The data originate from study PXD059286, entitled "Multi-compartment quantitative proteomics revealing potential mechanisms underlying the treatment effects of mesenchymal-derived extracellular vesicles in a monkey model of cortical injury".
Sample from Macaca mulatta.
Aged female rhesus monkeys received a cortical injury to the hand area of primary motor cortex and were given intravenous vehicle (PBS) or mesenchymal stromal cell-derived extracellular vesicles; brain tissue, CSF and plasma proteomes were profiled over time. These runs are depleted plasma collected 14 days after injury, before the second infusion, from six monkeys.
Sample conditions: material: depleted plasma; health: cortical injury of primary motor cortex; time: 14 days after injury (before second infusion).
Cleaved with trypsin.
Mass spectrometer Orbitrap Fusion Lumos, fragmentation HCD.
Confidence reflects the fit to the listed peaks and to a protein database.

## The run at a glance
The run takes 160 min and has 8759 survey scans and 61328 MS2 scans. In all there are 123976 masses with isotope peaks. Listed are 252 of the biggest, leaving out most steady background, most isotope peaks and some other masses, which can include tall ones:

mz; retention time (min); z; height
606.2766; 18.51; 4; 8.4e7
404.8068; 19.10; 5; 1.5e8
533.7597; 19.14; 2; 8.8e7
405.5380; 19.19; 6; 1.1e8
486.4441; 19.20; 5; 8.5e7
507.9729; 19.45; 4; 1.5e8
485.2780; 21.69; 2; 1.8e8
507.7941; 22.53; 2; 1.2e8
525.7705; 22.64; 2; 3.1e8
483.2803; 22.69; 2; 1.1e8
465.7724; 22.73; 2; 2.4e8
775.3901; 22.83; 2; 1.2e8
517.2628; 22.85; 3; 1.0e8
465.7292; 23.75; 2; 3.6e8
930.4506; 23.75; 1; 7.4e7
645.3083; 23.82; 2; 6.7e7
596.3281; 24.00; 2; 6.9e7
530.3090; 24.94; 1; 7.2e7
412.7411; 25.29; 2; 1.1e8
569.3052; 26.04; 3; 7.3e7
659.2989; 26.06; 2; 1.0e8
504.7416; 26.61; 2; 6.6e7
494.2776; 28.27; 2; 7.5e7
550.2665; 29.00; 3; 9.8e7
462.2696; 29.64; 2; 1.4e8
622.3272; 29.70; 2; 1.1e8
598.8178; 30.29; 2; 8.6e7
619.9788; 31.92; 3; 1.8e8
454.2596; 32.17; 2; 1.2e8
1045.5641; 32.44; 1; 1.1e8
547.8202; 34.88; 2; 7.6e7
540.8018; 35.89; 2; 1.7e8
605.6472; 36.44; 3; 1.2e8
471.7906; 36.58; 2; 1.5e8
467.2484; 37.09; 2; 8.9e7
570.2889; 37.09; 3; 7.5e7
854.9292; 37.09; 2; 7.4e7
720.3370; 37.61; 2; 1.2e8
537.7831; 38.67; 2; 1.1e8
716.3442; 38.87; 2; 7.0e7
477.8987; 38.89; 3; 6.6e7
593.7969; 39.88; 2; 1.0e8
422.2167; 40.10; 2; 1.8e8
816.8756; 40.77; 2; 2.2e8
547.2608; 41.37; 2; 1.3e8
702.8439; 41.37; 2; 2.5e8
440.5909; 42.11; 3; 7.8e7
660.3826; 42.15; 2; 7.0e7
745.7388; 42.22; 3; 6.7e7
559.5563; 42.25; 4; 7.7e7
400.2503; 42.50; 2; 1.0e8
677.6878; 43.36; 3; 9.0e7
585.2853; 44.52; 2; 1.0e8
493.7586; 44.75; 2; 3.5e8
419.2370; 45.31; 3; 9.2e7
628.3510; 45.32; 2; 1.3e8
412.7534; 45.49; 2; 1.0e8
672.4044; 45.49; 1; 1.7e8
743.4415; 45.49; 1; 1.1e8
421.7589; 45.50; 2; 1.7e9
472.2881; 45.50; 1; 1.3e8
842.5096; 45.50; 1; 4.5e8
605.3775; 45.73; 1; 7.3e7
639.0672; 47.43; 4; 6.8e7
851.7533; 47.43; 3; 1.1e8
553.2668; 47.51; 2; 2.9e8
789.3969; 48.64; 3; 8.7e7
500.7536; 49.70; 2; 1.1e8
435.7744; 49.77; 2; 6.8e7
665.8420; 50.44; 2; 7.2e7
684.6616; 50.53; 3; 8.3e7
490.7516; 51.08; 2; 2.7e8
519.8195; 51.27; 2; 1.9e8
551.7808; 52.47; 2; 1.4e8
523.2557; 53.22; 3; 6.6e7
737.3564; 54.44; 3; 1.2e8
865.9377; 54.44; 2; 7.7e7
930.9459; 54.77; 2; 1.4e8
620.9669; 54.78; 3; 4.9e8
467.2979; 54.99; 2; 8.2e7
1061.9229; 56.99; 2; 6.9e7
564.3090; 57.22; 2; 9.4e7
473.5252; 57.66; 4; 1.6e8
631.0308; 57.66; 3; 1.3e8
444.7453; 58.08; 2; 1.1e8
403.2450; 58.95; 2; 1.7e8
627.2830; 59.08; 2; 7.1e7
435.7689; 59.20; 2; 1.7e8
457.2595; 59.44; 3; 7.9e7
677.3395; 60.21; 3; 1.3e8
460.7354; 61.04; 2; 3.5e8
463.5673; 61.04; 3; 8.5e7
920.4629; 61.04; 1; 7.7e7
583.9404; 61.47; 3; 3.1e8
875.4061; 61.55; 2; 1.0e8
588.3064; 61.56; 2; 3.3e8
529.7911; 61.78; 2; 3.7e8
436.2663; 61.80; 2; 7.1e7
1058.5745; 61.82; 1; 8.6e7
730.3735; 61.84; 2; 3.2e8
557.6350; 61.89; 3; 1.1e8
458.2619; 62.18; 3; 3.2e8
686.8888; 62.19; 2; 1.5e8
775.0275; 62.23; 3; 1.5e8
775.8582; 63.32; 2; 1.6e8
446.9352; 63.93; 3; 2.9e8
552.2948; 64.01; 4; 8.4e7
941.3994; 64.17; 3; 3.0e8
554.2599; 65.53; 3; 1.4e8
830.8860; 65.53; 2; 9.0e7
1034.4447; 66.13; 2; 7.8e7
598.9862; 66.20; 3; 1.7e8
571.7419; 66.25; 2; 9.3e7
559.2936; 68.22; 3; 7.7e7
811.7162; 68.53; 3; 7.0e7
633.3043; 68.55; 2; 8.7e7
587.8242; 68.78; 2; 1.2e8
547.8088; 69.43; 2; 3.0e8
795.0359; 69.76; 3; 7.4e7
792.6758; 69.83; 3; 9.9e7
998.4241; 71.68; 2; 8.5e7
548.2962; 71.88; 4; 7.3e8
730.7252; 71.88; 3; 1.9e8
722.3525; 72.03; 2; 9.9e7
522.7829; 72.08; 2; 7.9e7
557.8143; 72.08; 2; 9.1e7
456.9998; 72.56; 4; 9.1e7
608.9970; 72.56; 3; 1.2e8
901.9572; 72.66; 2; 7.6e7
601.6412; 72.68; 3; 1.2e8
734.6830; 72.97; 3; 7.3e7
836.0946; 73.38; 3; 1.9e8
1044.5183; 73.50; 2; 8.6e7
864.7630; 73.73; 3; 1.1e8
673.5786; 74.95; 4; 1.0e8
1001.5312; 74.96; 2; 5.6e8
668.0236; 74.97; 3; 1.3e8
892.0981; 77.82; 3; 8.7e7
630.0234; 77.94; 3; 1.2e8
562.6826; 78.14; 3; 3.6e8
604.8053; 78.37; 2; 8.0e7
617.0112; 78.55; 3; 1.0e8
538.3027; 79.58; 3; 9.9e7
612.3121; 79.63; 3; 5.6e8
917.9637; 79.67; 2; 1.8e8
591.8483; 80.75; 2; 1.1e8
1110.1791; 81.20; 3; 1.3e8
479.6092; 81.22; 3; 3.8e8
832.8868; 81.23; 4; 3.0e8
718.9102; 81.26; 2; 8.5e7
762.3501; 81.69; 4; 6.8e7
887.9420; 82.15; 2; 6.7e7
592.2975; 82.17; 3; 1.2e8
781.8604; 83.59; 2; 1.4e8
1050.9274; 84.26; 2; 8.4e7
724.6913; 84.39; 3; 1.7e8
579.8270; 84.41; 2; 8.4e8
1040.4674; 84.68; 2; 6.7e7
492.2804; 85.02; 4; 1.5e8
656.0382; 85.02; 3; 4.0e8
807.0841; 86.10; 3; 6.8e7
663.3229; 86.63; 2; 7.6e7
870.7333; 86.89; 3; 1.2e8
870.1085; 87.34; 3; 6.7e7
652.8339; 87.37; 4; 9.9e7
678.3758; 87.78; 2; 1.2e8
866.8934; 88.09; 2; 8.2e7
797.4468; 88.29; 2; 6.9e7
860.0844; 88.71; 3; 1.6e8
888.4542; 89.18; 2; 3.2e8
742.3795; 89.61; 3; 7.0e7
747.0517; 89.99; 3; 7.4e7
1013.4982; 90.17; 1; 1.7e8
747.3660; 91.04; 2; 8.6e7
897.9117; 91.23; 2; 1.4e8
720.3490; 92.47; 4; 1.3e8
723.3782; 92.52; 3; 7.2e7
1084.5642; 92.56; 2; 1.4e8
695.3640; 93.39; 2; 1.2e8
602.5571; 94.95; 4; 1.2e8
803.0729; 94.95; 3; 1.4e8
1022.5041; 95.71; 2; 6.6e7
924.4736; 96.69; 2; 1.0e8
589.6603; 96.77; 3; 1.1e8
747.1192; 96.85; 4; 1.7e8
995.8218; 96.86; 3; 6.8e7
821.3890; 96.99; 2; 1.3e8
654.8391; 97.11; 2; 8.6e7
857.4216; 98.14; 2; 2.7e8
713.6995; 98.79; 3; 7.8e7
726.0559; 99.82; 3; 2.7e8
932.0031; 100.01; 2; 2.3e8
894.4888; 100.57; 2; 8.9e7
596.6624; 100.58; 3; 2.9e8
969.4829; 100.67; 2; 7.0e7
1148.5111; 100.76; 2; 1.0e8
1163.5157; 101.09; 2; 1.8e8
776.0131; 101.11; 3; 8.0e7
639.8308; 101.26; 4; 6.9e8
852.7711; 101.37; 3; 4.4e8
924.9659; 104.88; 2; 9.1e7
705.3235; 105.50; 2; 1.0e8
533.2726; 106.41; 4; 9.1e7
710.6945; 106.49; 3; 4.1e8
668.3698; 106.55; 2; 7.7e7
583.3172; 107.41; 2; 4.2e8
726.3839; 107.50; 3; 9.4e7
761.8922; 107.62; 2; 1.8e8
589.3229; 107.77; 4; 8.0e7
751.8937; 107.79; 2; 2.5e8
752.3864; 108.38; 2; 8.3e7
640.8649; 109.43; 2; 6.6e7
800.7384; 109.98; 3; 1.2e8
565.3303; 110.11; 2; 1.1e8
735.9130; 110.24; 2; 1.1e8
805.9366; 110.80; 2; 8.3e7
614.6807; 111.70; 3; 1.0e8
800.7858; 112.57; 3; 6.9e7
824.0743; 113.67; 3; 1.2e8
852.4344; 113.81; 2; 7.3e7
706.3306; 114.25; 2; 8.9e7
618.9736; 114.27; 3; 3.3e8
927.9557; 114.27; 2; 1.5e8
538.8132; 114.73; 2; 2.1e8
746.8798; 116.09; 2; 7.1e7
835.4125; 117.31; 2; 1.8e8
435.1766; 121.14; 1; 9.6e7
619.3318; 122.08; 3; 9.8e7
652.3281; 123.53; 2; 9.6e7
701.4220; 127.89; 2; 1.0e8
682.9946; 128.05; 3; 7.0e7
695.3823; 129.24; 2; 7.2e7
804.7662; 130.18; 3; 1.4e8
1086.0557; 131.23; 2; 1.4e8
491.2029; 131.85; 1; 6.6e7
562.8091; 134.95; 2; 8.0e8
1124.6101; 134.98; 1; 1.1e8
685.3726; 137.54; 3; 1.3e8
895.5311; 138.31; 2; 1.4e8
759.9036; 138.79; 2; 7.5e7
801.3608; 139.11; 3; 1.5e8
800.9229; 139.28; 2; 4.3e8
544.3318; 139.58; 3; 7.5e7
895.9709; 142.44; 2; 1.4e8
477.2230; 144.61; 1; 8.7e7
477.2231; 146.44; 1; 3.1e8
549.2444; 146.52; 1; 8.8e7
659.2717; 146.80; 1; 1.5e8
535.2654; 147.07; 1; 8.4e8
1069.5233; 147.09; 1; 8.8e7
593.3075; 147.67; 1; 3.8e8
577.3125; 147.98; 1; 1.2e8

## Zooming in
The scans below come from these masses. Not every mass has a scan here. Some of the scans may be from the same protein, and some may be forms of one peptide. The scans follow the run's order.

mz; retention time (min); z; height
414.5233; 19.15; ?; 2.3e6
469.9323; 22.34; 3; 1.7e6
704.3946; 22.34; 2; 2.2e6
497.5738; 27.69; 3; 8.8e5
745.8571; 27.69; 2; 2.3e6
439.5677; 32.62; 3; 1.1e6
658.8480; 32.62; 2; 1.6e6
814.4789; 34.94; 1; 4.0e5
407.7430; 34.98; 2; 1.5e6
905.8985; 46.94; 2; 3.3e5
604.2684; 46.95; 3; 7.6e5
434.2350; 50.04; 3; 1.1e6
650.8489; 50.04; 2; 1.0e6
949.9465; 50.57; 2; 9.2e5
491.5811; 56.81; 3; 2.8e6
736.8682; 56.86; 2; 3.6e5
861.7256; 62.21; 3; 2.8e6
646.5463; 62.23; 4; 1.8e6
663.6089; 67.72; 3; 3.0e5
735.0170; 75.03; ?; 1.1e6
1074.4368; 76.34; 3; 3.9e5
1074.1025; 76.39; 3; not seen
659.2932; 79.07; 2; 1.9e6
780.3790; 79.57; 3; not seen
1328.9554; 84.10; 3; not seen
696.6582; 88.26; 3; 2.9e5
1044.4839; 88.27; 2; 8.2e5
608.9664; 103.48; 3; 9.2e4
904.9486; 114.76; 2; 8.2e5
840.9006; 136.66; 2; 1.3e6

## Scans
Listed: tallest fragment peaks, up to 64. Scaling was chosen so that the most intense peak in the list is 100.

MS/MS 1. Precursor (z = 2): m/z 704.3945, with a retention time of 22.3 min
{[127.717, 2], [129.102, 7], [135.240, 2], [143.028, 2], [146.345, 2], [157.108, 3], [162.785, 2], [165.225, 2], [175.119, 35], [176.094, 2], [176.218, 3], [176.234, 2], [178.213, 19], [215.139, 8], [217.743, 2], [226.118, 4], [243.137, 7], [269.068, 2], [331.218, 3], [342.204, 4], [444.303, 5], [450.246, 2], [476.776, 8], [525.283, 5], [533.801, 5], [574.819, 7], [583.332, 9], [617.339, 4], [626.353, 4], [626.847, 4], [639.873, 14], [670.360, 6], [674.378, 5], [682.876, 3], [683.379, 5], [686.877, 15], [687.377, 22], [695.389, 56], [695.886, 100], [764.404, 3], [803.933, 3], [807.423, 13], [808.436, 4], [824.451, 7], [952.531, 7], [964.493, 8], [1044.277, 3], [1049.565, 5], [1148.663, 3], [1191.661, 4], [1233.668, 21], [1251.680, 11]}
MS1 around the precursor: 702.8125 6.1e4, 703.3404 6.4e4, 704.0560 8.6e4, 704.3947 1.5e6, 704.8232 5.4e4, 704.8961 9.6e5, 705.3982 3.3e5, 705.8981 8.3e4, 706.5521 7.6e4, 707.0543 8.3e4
Potential peptides: {"EIVNKHNELRR": "very strong, 99%"}
Peak identities: y1-H2O (157.108), y1 (175.119), a2 (215.139), b2 (243.137), y2 (331.218), b3 (342.204), y3 (444.303), y7(2+) (476.776), y8-NH3(2+) (525.283), y8(2+) (533.801), y9-NH3(2+) (574.819), y9(2+) (583.332), b10(2+) (617.339), y10(2+) (639.873), y5-NH3 (670.360), y5 (687.377), parent-H2O(2+) (695.389), parent-NH3(2+) (695.886), y6-NH3 (807.423), y6 (824.451), y7 (952.531), b8 (964.493), y8-NH3 (1049.565), b10 (1233.668)

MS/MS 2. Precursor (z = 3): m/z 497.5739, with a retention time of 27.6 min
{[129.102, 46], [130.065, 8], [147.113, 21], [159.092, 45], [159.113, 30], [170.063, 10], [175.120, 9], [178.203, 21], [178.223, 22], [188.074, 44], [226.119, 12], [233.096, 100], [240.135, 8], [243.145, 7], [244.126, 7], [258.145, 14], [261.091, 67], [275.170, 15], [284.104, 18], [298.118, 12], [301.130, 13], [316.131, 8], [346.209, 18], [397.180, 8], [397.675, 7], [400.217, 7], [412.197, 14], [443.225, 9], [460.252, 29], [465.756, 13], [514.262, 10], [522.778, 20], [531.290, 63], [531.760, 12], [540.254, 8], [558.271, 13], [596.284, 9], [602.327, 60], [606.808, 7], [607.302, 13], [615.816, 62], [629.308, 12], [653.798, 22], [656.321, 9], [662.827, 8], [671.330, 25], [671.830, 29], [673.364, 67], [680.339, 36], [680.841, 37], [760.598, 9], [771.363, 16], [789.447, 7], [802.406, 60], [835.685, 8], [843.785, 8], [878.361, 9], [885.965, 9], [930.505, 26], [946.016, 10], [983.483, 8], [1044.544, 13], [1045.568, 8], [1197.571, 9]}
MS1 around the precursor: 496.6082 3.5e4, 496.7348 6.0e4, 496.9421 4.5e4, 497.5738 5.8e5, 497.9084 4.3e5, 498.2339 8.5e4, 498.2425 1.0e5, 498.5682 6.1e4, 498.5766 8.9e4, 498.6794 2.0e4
Potential peptides: {"MEWNKEAAANAQK": "very strong, 99%"}
Peak identities: y1-H2O (129.102), y1 (147.113), W immonium (159.092), a2 (233.096), int. NK (243.145), y2-NH3 (258.145), b2 (261.091), y2 (275.170), int. EW-H2O (298.118), int. WN (301.130), int. EW (316.131), y3 (346.209), int. KEAA (400.217), y4-NH3 (443.225), y4 (460.252), y9(2+) (465.756), y5-NH3 (514.262), y10(2+) (522.778), y5 (531.290), int. EWNK (558.271), y6 (602.327), y11-H2O(2+) (606.808), y11-NH3(2+) (607.302), y11(2+) (615.816), y12-H2O(2+) (671.330), y12-NH3(2+) (671.830), y7 (673.364), y12(2+) (680.339), y12(2+) isotope (680.841), y8 (802.406), y9 (930.505), y10 (1044.544)

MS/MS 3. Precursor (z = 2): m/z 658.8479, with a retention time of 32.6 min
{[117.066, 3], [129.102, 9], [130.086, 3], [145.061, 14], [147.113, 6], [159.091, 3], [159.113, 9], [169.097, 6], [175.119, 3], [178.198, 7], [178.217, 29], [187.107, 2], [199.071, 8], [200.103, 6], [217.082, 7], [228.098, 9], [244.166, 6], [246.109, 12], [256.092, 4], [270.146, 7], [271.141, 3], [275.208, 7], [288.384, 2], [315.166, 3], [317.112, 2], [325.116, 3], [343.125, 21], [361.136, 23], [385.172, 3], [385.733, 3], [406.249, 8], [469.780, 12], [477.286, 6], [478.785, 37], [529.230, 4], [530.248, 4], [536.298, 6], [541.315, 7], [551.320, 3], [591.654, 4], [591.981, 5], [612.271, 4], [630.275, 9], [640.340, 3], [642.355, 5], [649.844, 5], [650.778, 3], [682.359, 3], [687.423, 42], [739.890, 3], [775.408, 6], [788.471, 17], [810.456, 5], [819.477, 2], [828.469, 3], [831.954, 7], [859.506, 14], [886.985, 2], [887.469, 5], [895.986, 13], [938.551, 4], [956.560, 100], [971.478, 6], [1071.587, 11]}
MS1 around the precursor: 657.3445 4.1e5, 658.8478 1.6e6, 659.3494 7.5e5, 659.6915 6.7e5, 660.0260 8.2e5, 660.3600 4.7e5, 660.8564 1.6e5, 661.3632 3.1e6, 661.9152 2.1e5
Potential peptides: {"SGTDPATPLAMKK": "very strong, 99%"}
Peak identities: a2 (117.066), y1-H2O (129.102), y1-NH3 (130.086), b2 (145.061), y1 (147.113), int. PA (169.097), int. TD-H2O (199.071), int. TD (217.082), b3-H2O (228.098), b3 (246.109), int. PAT (270.146), y2 (275.208), b4-H2O (343.125), b4 (361.136), int. TDPA (385.172), y7-H2O(2+) (385.733), y3 (406.249), y9-H2O(2+) (469.780), y4 (477.286), y9(2+) (478.785), b6 (529.230), y10(2+) (536.298), int. PLAMK (541.315), int. PATPLA (551.320), b7 (630.275), parent-H2O(2+) (649.844), y6 (687.423), y7 (788.471), y8 (859.506), y9-H2O (938.551), y9 (956.560), y10 (1071.587)

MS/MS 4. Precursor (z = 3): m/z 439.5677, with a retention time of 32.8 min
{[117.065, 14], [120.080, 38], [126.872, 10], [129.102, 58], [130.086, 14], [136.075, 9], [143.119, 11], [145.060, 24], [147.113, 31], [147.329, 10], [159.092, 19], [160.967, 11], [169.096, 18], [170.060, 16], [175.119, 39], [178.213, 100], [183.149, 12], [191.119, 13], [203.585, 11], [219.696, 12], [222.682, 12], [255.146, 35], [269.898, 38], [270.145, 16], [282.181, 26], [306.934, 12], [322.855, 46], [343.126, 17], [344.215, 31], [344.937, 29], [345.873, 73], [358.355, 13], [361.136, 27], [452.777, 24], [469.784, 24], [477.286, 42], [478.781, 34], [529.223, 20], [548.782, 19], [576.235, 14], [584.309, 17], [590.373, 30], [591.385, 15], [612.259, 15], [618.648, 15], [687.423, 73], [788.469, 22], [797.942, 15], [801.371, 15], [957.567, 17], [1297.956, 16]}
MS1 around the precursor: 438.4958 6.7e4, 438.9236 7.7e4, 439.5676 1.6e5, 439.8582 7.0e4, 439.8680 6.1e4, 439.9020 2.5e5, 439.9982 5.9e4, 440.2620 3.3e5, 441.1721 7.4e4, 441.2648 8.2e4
The same neutral mass as scan 3, at another charge and at about the same time. Recurring here: that scan's b2, b4, b6, y1, y4, y6, y7 and y9(2+).
Potential peptides: {"SGTDPATPLAMKK": "very strong, 99%"}
Peak identities: a2 (117.065), y1-H2O (129.102), y1-NH3 (130.086), b2 (145.060), y1 (147.113), int. PAT (270.145), int. PLA (282.181), b4-H2O (343.126), y6(2+) (344.215), b4 (361.136), y9-H2O(2+) (469.784), y4 (477.286), y9(2+) (478.781), b6 (529.223), y5 (590.373), b7-H2O (612.259), y6 (687.423), y7 (788.469)

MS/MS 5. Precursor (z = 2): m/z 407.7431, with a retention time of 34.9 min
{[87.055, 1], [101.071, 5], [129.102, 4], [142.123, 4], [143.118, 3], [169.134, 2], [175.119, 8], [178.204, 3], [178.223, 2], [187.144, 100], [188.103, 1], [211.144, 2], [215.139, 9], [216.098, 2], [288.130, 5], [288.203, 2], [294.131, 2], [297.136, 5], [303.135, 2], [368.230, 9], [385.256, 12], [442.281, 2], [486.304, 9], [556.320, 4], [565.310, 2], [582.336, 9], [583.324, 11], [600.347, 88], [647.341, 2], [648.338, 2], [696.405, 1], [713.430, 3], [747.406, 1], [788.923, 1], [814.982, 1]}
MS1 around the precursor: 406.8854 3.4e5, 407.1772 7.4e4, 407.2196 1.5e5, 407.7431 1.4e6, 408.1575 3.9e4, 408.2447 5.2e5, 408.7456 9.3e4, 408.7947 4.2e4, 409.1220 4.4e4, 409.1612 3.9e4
Potential peptides: {"TINTPLR": "very strong, 99%"}
Peak identities: N immonium (87.055), y1 (175.119), a2 (187.144), int. NT-CO (188.103), int. PL (211.144), b2 (215.139), int. NT (216.098), y2 (288.203), y3-NH3 (368.230), y3 (385.256), y4 (486.304), y5-H2O (582.336), y5-NH3 (583.324), y5 (600.347), y6-NH3 (696.405), y6 (713.430)

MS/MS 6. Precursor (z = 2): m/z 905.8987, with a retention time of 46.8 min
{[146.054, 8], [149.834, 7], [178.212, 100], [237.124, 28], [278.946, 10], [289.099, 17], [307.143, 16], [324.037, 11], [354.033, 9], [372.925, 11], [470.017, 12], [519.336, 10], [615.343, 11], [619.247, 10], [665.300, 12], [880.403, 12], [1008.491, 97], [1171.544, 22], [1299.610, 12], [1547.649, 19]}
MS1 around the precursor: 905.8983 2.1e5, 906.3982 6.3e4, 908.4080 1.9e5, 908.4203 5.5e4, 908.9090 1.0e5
Potential peptides: {"TYSC(+57.02)QYPFVRDSC(+57.02)K": "strong, 90%"}
Peak identities: a2 (237.124), y2 (307.143), y5 (665.300), y8 (1008.491), y9 (1171.544), y10 (1299.610)

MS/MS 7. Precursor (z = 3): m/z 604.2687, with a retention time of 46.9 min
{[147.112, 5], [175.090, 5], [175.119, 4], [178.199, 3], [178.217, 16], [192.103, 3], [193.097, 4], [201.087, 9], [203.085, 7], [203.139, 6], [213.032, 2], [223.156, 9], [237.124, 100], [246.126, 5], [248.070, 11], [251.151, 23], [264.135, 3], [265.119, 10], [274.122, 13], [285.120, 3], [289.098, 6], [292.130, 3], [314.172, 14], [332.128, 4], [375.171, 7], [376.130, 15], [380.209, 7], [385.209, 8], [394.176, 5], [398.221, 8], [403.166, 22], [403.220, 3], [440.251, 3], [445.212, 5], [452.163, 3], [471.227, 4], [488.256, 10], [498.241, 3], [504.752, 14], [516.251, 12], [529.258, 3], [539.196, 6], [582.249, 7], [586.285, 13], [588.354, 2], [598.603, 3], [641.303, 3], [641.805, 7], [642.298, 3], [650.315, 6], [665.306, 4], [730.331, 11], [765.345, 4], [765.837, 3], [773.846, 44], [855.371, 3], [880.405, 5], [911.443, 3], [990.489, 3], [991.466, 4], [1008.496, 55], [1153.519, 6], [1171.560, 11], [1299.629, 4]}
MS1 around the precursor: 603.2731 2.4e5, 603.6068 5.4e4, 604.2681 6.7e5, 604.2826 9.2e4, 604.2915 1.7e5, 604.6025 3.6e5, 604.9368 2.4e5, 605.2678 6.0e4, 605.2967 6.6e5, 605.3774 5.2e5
Same neutral mass as scan 6, at another charge and at about the same time. Recurring here: that scan's y5, y8, y9 and y10.
Potential peptides: {"TYSC(+57.02)QYPFVRDSC(+57.02)K": "very strong, 99%"}
Peak identities: y1 (147.112), a2 (237.124), int. SC(+57.02) (248.070), int. QY-CO (264.135), b2 (265.119), int. C(+57.02)Q (289.098), int. QY (292.130), int. SC(+57.02)Q (376.130), y3 (394.176), int. C(+57.02)QY (452.163), y8(2+) (504.752), int. YSC(+57.02)Q (539.196), y9(2+) (586.285), y10-H2O(2+) (641.303), y10-NH3(2+) (641.805), y10(2+) (650.315), y5 (665.306), y11(2+) (730.331), y12(2+) (773.846), y13(2+) (855.371), y7 (911.443), y8-H2O (990.489), y8-NH3 (991.466), y8 (1008.496), y9 (1171.560), y10 (1299.629)

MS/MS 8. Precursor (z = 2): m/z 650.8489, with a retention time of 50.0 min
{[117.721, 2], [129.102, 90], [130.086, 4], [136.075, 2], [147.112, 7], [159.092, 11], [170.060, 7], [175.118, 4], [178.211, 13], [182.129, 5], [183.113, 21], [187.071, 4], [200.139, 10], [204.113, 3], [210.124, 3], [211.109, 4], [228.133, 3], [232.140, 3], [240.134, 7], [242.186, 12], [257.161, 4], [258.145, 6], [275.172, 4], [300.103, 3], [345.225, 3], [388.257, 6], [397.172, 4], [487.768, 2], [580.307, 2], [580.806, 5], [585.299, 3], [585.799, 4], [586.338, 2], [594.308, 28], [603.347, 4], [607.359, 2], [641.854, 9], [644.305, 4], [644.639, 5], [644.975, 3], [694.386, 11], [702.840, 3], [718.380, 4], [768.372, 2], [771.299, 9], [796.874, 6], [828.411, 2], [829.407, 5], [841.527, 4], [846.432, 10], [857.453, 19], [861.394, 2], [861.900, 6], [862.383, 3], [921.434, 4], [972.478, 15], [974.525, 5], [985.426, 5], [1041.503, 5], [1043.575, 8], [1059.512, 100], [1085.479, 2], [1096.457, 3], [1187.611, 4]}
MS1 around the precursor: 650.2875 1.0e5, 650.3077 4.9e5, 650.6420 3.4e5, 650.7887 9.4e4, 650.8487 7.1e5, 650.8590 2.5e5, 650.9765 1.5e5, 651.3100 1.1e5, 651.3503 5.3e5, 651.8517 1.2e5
Potential peptides: {"IKSDYSYVLGR": "very strong, 99%"}
Peak identities: Y immonium (136.075), y1 (175.118), y2 (232.140), b2 (242.186), y3 (345.225), y10-H2O(2+) (585.299), y10-NH3(2+) (585.799), y10(2+) (594.308), y5 (607.359), y6 (694.386), y7 (857.453), y8 (972.478), y9-H2O (1041.503), y9 (1059.512), y10 (1187.611)
Probably mixed in: QVEGMEDWKQDSQLQK (3+), giving y1 (147.112), b2 (228.133), y2 (275.172), y3 (388.257), y5 (603.347), y7 (846.432), y8 (974.525)

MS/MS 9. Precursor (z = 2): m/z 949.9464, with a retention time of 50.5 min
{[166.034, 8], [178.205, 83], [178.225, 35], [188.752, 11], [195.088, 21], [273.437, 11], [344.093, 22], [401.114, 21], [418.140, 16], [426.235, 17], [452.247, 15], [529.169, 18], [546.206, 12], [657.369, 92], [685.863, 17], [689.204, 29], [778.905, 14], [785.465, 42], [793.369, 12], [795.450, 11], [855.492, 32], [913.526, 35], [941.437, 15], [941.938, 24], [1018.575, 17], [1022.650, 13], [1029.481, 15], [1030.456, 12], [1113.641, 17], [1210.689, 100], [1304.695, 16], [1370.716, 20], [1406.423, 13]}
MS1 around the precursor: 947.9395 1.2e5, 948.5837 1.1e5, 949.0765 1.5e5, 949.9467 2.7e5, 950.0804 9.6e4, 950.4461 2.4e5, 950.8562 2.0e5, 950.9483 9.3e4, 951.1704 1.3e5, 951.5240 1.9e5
Potential peptides: {"C(+39.99)AEGQC(+57.02)PSLQKPSGQLR": "moderate, 70%"}
Peak identities: b3 (344.093), b4 (401.114), int. PSLQ (426.235), b5 (529.169), y6 (657.369), y12(2+) (685.863), b6 (689.204), y7 (785.465), y8 (913.526), parent-NH3(2+) (941.437), parent-NH3(2+) isotope (941.938), y10 (1113.641), y11 (1210.689), y12 (1370.716)

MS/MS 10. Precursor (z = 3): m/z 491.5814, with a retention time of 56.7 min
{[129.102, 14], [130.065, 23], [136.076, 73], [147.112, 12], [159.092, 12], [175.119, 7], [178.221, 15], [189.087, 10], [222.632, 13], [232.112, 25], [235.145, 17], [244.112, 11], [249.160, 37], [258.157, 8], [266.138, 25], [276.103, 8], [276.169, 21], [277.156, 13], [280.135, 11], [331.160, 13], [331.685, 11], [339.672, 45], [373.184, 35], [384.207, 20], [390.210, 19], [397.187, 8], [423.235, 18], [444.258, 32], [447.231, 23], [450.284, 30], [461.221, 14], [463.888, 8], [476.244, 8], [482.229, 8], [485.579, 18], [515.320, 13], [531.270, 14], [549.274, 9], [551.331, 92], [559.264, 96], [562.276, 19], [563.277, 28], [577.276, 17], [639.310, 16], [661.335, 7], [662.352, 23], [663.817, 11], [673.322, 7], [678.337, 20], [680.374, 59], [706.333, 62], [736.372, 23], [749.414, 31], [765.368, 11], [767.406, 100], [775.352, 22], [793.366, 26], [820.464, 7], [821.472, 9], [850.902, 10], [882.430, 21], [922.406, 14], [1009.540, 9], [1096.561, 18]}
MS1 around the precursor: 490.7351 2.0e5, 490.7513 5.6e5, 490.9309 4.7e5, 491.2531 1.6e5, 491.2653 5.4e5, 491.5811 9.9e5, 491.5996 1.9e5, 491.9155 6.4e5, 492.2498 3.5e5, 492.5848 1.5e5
Potential peptides: {"TRDWFSETFRK": "very strong, 99%"}
Peak identities: y1-H2O (129.102), y1 (147.112), W immonium (159.092), b2 (258.157), y4(2+) (276.169), b4(2+) (280.135), y5-H2O(2+) (331.685), b3 (373.184), y6(2+) (384.207), b6(2+) (397.187), y3 (450.284), parent-H2O(3+) (485.579), a4 (531.270), y4 (551.331), b4 (559.264), b10(2+) (663.817), a5 (678.337), y5 (680.374), b5 (706.333), a6 (765.368), y6 (767.406), b6-H2O (775.352), b6 (793.366), b7 (922.406)

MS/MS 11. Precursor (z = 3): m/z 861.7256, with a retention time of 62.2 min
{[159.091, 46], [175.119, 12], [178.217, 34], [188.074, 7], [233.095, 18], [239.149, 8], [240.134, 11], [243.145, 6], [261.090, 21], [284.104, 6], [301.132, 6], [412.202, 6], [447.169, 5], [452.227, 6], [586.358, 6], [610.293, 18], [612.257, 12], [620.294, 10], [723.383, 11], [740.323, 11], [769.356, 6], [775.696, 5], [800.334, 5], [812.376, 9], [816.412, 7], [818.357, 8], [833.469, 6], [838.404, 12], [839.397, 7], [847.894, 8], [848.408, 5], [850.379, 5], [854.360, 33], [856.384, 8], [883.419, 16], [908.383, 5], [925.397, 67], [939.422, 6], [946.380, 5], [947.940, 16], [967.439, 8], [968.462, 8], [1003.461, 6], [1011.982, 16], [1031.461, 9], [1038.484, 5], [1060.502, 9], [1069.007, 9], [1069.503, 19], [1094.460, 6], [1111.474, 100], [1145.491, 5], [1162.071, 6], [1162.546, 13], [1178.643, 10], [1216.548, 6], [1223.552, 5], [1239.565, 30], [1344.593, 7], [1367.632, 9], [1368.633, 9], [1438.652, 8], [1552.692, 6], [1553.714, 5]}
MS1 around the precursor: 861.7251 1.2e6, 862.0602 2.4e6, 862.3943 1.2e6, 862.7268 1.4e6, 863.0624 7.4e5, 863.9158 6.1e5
Relative to scan 2, the neutral mass is about 1092.46 Da heavier. Shared peaks include scan 2's b2. Moved by the same mass, divided by the ion's charge: scan 2's y1 to 1239.565 (y9 here), y2 to 1367.632 (y10 here), y3 to 1438.652 (y11 here), y4 to 1552.692 (y12 here), y9(2+) to 1011.982 (y17(2+) here).
Potential peptides: {"MEWNKEAAANAQKWANQC(+57.02)NYR": "very strong, 99%"}
Peak identities: W immonium (159.091), y1 (175.119), a2 (233.095), int. NK (243.145), b2 (261.090), int. WN (301.132), b3 (447.169), y3 (452.227), y4 (612.257), y9(2+) (620.294), y5 (740.323), b6-H2O (800.334), y13(2+) (812.376), b6 (818.357), y14-NH3(2+) (839.397), y14(2+) (847.894), y6 (854.360), y15(2+) (883.419), y7-NH3 (908.383), y7 (925.397), y16-NH3(2+) (939.422), y16(2+) (947.940), y17-NH3(2+) (1003.461), y17(2+) (1011.982), b9 (1031.461), y18-NH3(2+) (1060.502), y18(2+) (1069.007), y18(2+) isotope (1069.503), y8-NH3 (1094.460), y8 (1111.474), b10 (1145.491), b11 (1216.548), y9 (1239.565), b12 (1344.593), y10 (1367.632), y10 isotope (1368.633), y11 (1438.652), y12 (1552.692)

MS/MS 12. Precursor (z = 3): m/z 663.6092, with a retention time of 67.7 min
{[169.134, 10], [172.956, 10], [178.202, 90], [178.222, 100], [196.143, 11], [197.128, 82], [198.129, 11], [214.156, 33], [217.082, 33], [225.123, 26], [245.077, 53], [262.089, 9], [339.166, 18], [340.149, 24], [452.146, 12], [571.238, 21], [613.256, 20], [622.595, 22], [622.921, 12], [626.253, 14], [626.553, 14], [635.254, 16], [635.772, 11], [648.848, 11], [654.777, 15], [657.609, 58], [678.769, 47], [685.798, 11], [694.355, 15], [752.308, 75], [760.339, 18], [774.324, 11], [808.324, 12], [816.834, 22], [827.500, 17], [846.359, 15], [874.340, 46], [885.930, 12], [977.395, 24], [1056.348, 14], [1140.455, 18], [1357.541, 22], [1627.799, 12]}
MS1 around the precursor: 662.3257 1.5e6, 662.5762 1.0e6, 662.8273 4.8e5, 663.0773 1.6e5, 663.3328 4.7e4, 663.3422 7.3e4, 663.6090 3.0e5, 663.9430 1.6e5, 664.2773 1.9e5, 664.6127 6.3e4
Potential peptides: {"QLDEFSEYMRTHGC(+57.02)ES": "very strong, 99%"}
Peak identities: a2 (214.156), y2-H2O (217.082), b2-NH3 (225.123), int. DE (245.077), b3-H2O (339.166), b3-NH3 (340.149), y4 (452.146), y10-H2O(2+) (626.253), y10(2+) (635.254), parent-H2O(3+) (657.609), y11(2+) (678.769), y12(2+) (752.308), b12-H2O(2+) (760.339), y13-NH3(2+) (808.324), y13(2+) (816.834), y7 (846.359), y14(2+) (874.340), y8 (977.395), y9 (1140.455)

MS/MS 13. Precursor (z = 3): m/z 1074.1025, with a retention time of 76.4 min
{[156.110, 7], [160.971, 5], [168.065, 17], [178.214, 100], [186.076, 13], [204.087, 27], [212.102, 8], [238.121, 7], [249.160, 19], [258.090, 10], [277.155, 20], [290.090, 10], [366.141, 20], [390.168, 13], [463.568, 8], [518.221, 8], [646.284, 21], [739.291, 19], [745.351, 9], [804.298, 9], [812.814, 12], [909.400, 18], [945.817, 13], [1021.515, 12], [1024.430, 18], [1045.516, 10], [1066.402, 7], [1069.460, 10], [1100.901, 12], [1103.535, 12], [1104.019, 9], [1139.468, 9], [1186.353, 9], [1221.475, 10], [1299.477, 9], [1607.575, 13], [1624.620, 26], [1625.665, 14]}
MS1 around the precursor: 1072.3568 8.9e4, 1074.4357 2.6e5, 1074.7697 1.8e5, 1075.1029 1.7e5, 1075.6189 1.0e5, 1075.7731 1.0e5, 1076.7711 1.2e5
Potential peptides: {"LYVPYEQGAPC(+57.02)ASC(+57.02)PNNC(+57.02)DDGLC(+57.02)TNGC(+57.02)K": "strong, 90%"}
Peak identities: a2 (249.160), b2 (277.155), int. PYE (390.168), int. PYEQGA (646.284), y6 (739.291), y14-NH3(2+) (804.298), y14(2+) (812.814), y8 (909.400), b9 (1021.515), y9 (1024.430), y10 (1139.468), y11 (1299.477), y14-NH3 (1607.575), y14 (1624.620)

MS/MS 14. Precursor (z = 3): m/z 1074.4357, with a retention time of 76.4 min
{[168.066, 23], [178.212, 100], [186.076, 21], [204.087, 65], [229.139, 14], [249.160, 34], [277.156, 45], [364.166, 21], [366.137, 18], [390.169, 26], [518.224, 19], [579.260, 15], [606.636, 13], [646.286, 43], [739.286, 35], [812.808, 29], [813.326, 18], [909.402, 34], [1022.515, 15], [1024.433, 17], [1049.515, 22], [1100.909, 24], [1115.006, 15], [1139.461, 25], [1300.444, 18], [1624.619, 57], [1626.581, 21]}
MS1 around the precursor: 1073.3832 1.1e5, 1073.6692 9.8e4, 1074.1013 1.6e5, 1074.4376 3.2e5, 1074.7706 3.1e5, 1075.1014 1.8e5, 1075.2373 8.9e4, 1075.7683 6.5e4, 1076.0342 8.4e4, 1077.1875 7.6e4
Potential peptides: {"LYVPYEQGAPC(+57.02)ASC(+57.02)PNNC(+57.02)DDGLC(+57.02)TNGC(+57.02)K picked at isotope +1": "strong, 90%"}
Peak identities: a2 (249.160), b2 (277.156), y3 (364.166), int. PYE (390.169), int. PYEQ (518.224), y5 (579.260), int. PYEQGA (646.286), y6 (739.286), y14(2+) (812.808), y8 (909.402), y9 (1024.433), y10 (1139.461), y14 (1624.619)

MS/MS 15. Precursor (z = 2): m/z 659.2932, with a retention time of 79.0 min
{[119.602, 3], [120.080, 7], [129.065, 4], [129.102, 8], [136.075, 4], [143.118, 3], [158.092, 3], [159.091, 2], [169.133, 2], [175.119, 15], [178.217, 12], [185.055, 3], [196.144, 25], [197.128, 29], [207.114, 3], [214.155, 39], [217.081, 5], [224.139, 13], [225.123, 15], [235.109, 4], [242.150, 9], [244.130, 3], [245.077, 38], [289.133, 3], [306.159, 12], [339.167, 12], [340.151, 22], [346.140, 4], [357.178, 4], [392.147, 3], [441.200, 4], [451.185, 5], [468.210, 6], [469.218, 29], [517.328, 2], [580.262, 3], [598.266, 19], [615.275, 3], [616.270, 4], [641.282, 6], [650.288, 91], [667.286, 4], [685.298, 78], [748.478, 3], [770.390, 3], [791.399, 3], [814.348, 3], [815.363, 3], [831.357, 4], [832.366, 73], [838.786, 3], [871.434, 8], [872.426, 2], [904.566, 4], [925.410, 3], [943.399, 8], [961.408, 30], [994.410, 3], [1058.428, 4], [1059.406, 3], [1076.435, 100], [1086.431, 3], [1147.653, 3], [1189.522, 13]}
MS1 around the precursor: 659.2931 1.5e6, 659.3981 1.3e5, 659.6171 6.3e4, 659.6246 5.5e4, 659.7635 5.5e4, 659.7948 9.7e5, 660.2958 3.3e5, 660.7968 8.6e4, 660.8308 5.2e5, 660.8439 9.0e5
Potential peptides: {"QLDEFSEYMR": "very strong, 99%"}
Peak identities: F immonium (120.080), Y immonium (136.075), y1-NH3 (158.092), y1 (175.119), int. FS-CO (207.114), a2 (214.155), int. SE (217.081), b2-H2O (224.139), b2-NH3 (225.123), int. FS (235.109), b2 (242.150), int. DE (245.077), y2-NH3 (289.133), y2 (306.159), b3-H2O (339.167), b3-NH3 (340.151), b3 (357.178), int. DEF (392.147), b4-H2O (468.210), y4 (598.266), b5-H2O (615.275), parent-H2O(2+) (650.288), y5-H2O (667.286), y5 (685.298), y6-H2O (814.348), b7-H2O (831.357), y6 (832.366), y7-H2O (943.399), y7 (961.408), b8-H2O (994.410), y8-H2O (1058.428), y8-NH3 (1059.406), y8 (1076.435), y9 (1189.522)

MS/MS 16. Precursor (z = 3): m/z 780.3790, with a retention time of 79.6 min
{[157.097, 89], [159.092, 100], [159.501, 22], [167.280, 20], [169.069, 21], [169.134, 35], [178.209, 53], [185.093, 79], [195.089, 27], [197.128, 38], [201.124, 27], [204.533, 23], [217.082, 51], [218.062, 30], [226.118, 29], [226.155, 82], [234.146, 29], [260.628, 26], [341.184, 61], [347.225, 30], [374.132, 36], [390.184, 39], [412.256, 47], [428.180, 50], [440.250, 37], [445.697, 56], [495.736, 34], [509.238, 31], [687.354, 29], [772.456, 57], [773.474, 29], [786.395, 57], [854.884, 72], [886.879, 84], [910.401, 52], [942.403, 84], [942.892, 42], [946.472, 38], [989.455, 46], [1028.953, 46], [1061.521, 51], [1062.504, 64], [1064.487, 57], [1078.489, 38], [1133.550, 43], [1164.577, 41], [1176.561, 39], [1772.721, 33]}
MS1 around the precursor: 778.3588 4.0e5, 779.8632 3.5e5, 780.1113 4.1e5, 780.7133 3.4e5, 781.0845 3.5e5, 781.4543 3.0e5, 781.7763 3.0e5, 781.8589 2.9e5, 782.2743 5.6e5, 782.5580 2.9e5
Potential peptides: {"DPAGHFHQVWYDNPQSISLK": "moderate, 80%"}
Peak identities: W immonium (159.092), a2 (185.093), y3 (347.225), b8(2+) (445.697), y7 (772.456), b9 (989.455), y10 (1164.577)

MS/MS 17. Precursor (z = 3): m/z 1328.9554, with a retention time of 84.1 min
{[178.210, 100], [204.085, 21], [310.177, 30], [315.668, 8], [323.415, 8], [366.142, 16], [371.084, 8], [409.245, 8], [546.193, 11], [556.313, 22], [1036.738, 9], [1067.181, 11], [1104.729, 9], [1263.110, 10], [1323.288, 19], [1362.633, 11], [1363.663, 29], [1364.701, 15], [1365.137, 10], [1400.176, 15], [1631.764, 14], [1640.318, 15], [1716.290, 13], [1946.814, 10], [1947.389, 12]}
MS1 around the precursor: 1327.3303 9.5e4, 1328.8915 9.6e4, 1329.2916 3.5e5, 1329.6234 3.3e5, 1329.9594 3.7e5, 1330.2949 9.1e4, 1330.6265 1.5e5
Potential peptides: {"C(+57.02)AEGQC(+57.02)PSLQKPSGQLRQEELQTTAC(+57.02)EAGVDFVYK": "weak, 60%"}
Peak identities: y2 (310.177), y3 (409.245), b5 (546.193), y4 (556.313), b22(2+) (1263.110), parent-NH3(3+) (1323.288), y24(2+) (1363.663), y29(2+) (1640.318)

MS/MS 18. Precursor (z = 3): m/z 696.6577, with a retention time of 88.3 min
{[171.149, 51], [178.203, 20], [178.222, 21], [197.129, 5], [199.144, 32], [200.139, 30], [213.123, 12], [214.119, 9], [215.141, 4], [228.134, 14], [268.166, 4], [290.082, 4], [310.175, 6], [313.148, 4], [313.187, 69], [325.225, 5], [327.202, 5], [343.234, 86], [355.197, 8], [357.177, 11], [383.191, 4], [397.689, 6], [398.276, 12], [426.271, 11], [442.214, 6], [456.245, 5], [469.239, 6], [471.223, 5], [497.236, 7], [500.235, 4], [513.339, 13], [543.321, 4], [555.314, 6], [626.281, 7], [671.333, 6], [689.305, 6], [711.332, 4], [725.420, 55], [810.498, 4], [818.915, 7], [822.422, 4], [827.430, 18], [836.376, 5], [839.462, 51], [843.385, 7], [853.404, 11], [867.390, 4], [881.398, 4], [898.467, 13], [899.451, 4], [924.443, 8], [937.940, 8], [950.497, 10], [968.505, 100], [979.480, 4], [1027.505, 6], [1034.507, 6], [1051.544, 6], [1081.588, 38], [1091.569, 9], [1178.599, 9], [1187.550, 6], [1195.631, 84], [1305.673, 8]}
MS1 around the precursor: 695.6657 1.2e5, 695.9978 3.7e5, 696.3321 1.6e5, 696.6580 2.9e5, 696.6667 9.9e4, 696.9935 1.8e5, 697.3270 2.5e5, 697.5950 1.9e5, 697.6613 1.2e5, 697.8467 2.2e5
Potential peptides: {"QEELQTTAC(+57.02)EAGVDFVYK": "strong, 90%"}
Peak identities: y2 (310.175), b4 (500.235), y5 (671.333), b6-H2O (711.332), y7 (827.430), y8 (898.467), y9 (1027.505), y10 (1187.550)

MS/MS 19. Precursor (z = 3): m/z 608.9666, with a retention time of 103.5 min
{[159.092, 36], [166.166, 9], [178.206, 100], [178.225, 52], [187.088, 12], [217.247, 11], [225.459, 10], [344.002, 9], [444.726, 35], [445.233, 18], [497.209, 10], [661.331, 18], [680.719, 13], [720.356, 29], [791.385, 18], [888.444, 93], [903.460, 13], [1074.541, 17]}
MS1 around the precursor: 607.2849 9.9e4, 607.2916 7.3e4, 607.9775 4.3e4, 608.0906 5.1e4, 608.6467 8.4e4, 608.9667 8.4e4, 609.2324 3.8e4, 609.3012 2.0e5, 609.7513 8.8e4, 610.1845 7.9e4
Potential peptides: {"ETFLM(+15.99)LWPADGDASKK": "strong, 90%"}
Peak identities: W immonium (159.092), y9(2+) (444.726), y7 (720.356), y8 (791.385), y9 (888.444), y10 (1074.541)

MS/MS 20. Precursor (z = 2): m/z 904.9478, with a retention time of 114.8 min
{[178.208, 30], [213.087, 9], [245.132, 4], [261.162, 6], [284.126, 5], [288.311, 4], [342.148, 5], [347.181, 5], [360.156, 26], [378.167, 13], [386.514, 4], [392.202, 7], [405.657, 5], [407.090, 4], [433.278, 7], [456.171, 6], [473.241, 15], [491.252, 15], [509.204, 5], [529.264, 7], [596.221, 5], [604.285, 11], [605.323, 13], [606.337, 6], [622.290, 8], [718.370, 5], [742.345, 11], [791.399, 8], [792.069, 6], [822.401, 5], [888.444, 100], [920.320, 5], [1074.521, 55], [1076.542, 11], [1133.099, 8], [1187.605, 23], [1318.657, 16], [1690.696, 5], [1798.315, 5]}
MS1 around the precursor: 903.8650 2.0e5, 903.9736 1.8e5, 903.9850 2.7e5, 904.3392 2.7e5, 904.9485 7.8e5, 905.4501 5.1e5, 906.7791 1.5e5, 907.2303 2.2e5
Against scan 19, this peptide measures about 16.00 Da lighter. Recurring here: scan 19's y8, y9 and y10.
Potential peptides: {"ETFLMLWPADGDASKK": "very strong, 99%"}
Peak identities: b2-H2O (213.087), int. LM (245.132), int. FL (261.162), int. PAD (284.126), b3-H2O (360.156), b3 (378.167), int. FLM (392.202), y4 (433.278), int. PADGD (456.171), b4-H2O (473.241), b4 (491.252), b5-H2O (604.285), y6 (605.323), b5 (622.290), y8 (791.399), y9 (888.444), y10 (1074.521), y11 (1187.605), y12 (1318.657)

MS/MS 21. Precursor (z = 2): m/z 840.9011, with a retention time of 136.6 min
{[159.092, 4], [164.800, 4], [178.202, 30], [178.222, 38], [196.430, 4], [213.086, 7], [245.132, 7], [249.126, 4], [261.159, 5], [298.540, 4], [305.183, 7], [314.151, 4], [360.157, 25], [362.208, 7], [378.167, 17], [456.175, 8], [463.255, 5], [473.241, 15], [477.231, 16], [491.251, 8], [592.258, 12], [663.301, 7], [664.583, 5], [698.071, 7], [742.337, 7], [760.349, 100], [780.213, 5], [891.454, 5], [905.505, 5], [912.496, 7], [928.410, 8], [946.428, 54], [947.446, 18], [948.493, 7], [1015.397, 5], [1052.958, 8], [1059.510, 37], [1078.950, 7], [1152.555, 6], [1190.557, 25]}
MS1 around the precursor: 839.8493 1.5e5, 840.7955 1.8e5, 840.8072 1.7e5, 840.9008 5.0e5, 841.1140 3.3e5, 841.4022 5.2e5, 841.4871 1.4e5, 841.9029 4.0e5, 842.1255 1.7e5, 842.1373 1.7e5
Relative to scan 20, the neutral mass is about 128.09 Da lighter. Shared peaks include that scan's b3 and b4. Moved by the same mass: that scan's y4 to 305.183 (y3 here), y6 to 477.231 (y5 here), y8 to 663.301 (y7 here), y9 to 760.349 (y8 here), y10 to 946.428 (y9 here).
Potential peptides: {"ETFLMLWPADGDASK": "very strong, 99%"}
Peak identities: W immonium (159.092), b2-H2O (213.086), int. LM (245.132), int. TF (249.126), int. FL (261.159), y3 (305.183), b3-H2O (360.157), int. TFL (362.208), b3 (378.167), int. PADGD (456.175), a4 (463.255), b4-H2O (473.241), y5 (477.231), b4 (491.251), y6 (592.258), y7 (663.301), y8-H2O (742.337), y8 (760.349), y9-H2O (928.410), y9 (946.428), y10 (1059.510), y11 (1190.557)

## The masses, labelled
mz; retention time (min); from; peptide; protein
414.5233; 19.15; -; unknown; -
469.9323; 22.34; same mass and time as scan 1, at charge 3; EIVNKHNELRR; CRISP3
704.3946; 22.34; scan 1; EIVNKHNELRR; CRISP3
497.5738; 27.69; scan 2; MEWNKEAAANAQK; CRISP3
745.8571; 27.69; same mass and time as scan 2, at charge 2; MEWNKEAAANAQK; CRISP3
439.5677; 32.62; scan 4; SGTDPATPLAMKK; Complement C3 (A0A1D5QCC0)
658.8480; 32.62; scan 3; SGTDPATPLAMKK; Complement C3 (A0A1D5QCC0)
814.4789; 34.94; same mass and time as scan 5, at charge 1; TINTPLR; C1QB
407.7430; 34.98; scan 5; TINTPLR; C1QB
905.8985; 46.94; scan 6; TYSC(+57.02)QYPFVRDSC(+57.02)K; CRISP3
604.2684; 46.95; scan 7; TYSC(+57.02)QYPFVRDSC(+57.02)K; CRISP3
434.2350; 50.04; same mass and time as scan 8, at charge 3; IKSDYSYVLGR; Complement C3 (A0A1D5QCC0)
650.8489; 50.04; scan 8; IKSDYSYVLGR; Complement C3 (A0A1D5QCC0)
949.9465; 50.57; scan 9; C(+39.99)AEGQC(+57.02)PSLQKPSGQLR (uncertain); Complement C3 (A0A1D5QCC0), if the peptide is right
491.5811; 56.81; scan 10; TRDWFSETFRK; APOC1B (or a close relative)
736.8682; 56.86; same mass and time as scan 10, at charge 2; TRDWFSETFRK; APOC1B (or a close relative)
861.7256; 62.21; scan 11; MEWNKEAAANAQKWANQC(+57.02)NYR; CRISP3
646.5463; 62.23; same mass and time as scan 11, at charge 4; MEWNKEAAANAQKWANQC(+57.02)NYR; CRISP3
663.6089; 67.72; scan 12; QLDEFSEYMRTHGC(+57.02)ES; Complement C3 (A0A1D5QCC0)
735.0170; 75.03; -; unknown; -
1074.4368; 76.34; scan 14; LYVPYEQGAPC(+57.02)ASC(+57.02)PNNC(+57.02)DDGLC(+57.02)TNGC(+57.02)K picked at isotope +1; CRISP3
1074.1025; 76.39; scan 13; LYVPYEQGAPC(+57.02)ASC(+57.02)PNNC(+57.02)DDGLC(+57.02)TNGC(+57.02)K; CRISP3
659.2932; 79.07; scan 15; QLDEFSEYMR; Complement C3 (A0A1D5QCC0)
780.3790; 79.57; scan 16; DPAGHFHQVWYDNPQSISLK (uncertain); Di-N-acetylchitobiase (G8F195), if the peptide is right
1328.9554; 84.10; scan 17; C(+57.02)AEGQC(+57.02)PSLQKPSGQLRQEELQTTAC(+57.02)EAGVDFVYK (uncertain); Complement C3 (A0A1D5QCC0), if the peptide is right
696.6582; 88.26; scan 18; QEELQTTAC(+57.02)EAGVDFVYK; Complement C3 (A0A1D5QCC0)
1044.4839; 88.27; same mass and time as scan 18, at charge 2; QEELQTTAC(+57.02)EAGVDFVYK; Complement C3 (A0A1D5QCC0)
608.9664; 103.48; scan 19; ETFLM(+15.99)LWPADGDASKK; Complement C3 (A0A1D5QCC0)
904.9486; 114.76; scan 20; ETFLMLWPADGDASKK; Complement C3 (A0A1D5QCC0)
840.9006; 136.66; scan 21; ETFLMLWPADGDASK; Complement C3 (A0A1D5QCC0)

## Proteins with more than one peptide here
- Scans 1, 2, 6, 7, 11, 13 and 14: 5 peptides of Cysteine rich secretory protein 3 (CRISP3, F7FY55). These scans cover residues 91-101, 113-133, 231-258 and 272-285 of its 295 residues.
- Scans 3, 4, 8, 12, 15, 18, 19, 20 and 21: 7 peptides of Complement C3 (LOC714514, A0A1D5QCC0). These scans cover residues 1614-1631, 1658-1670, 1701-1727 and 1732-1747 of its 1747 residues. Scans 9 and 17 may belong here too.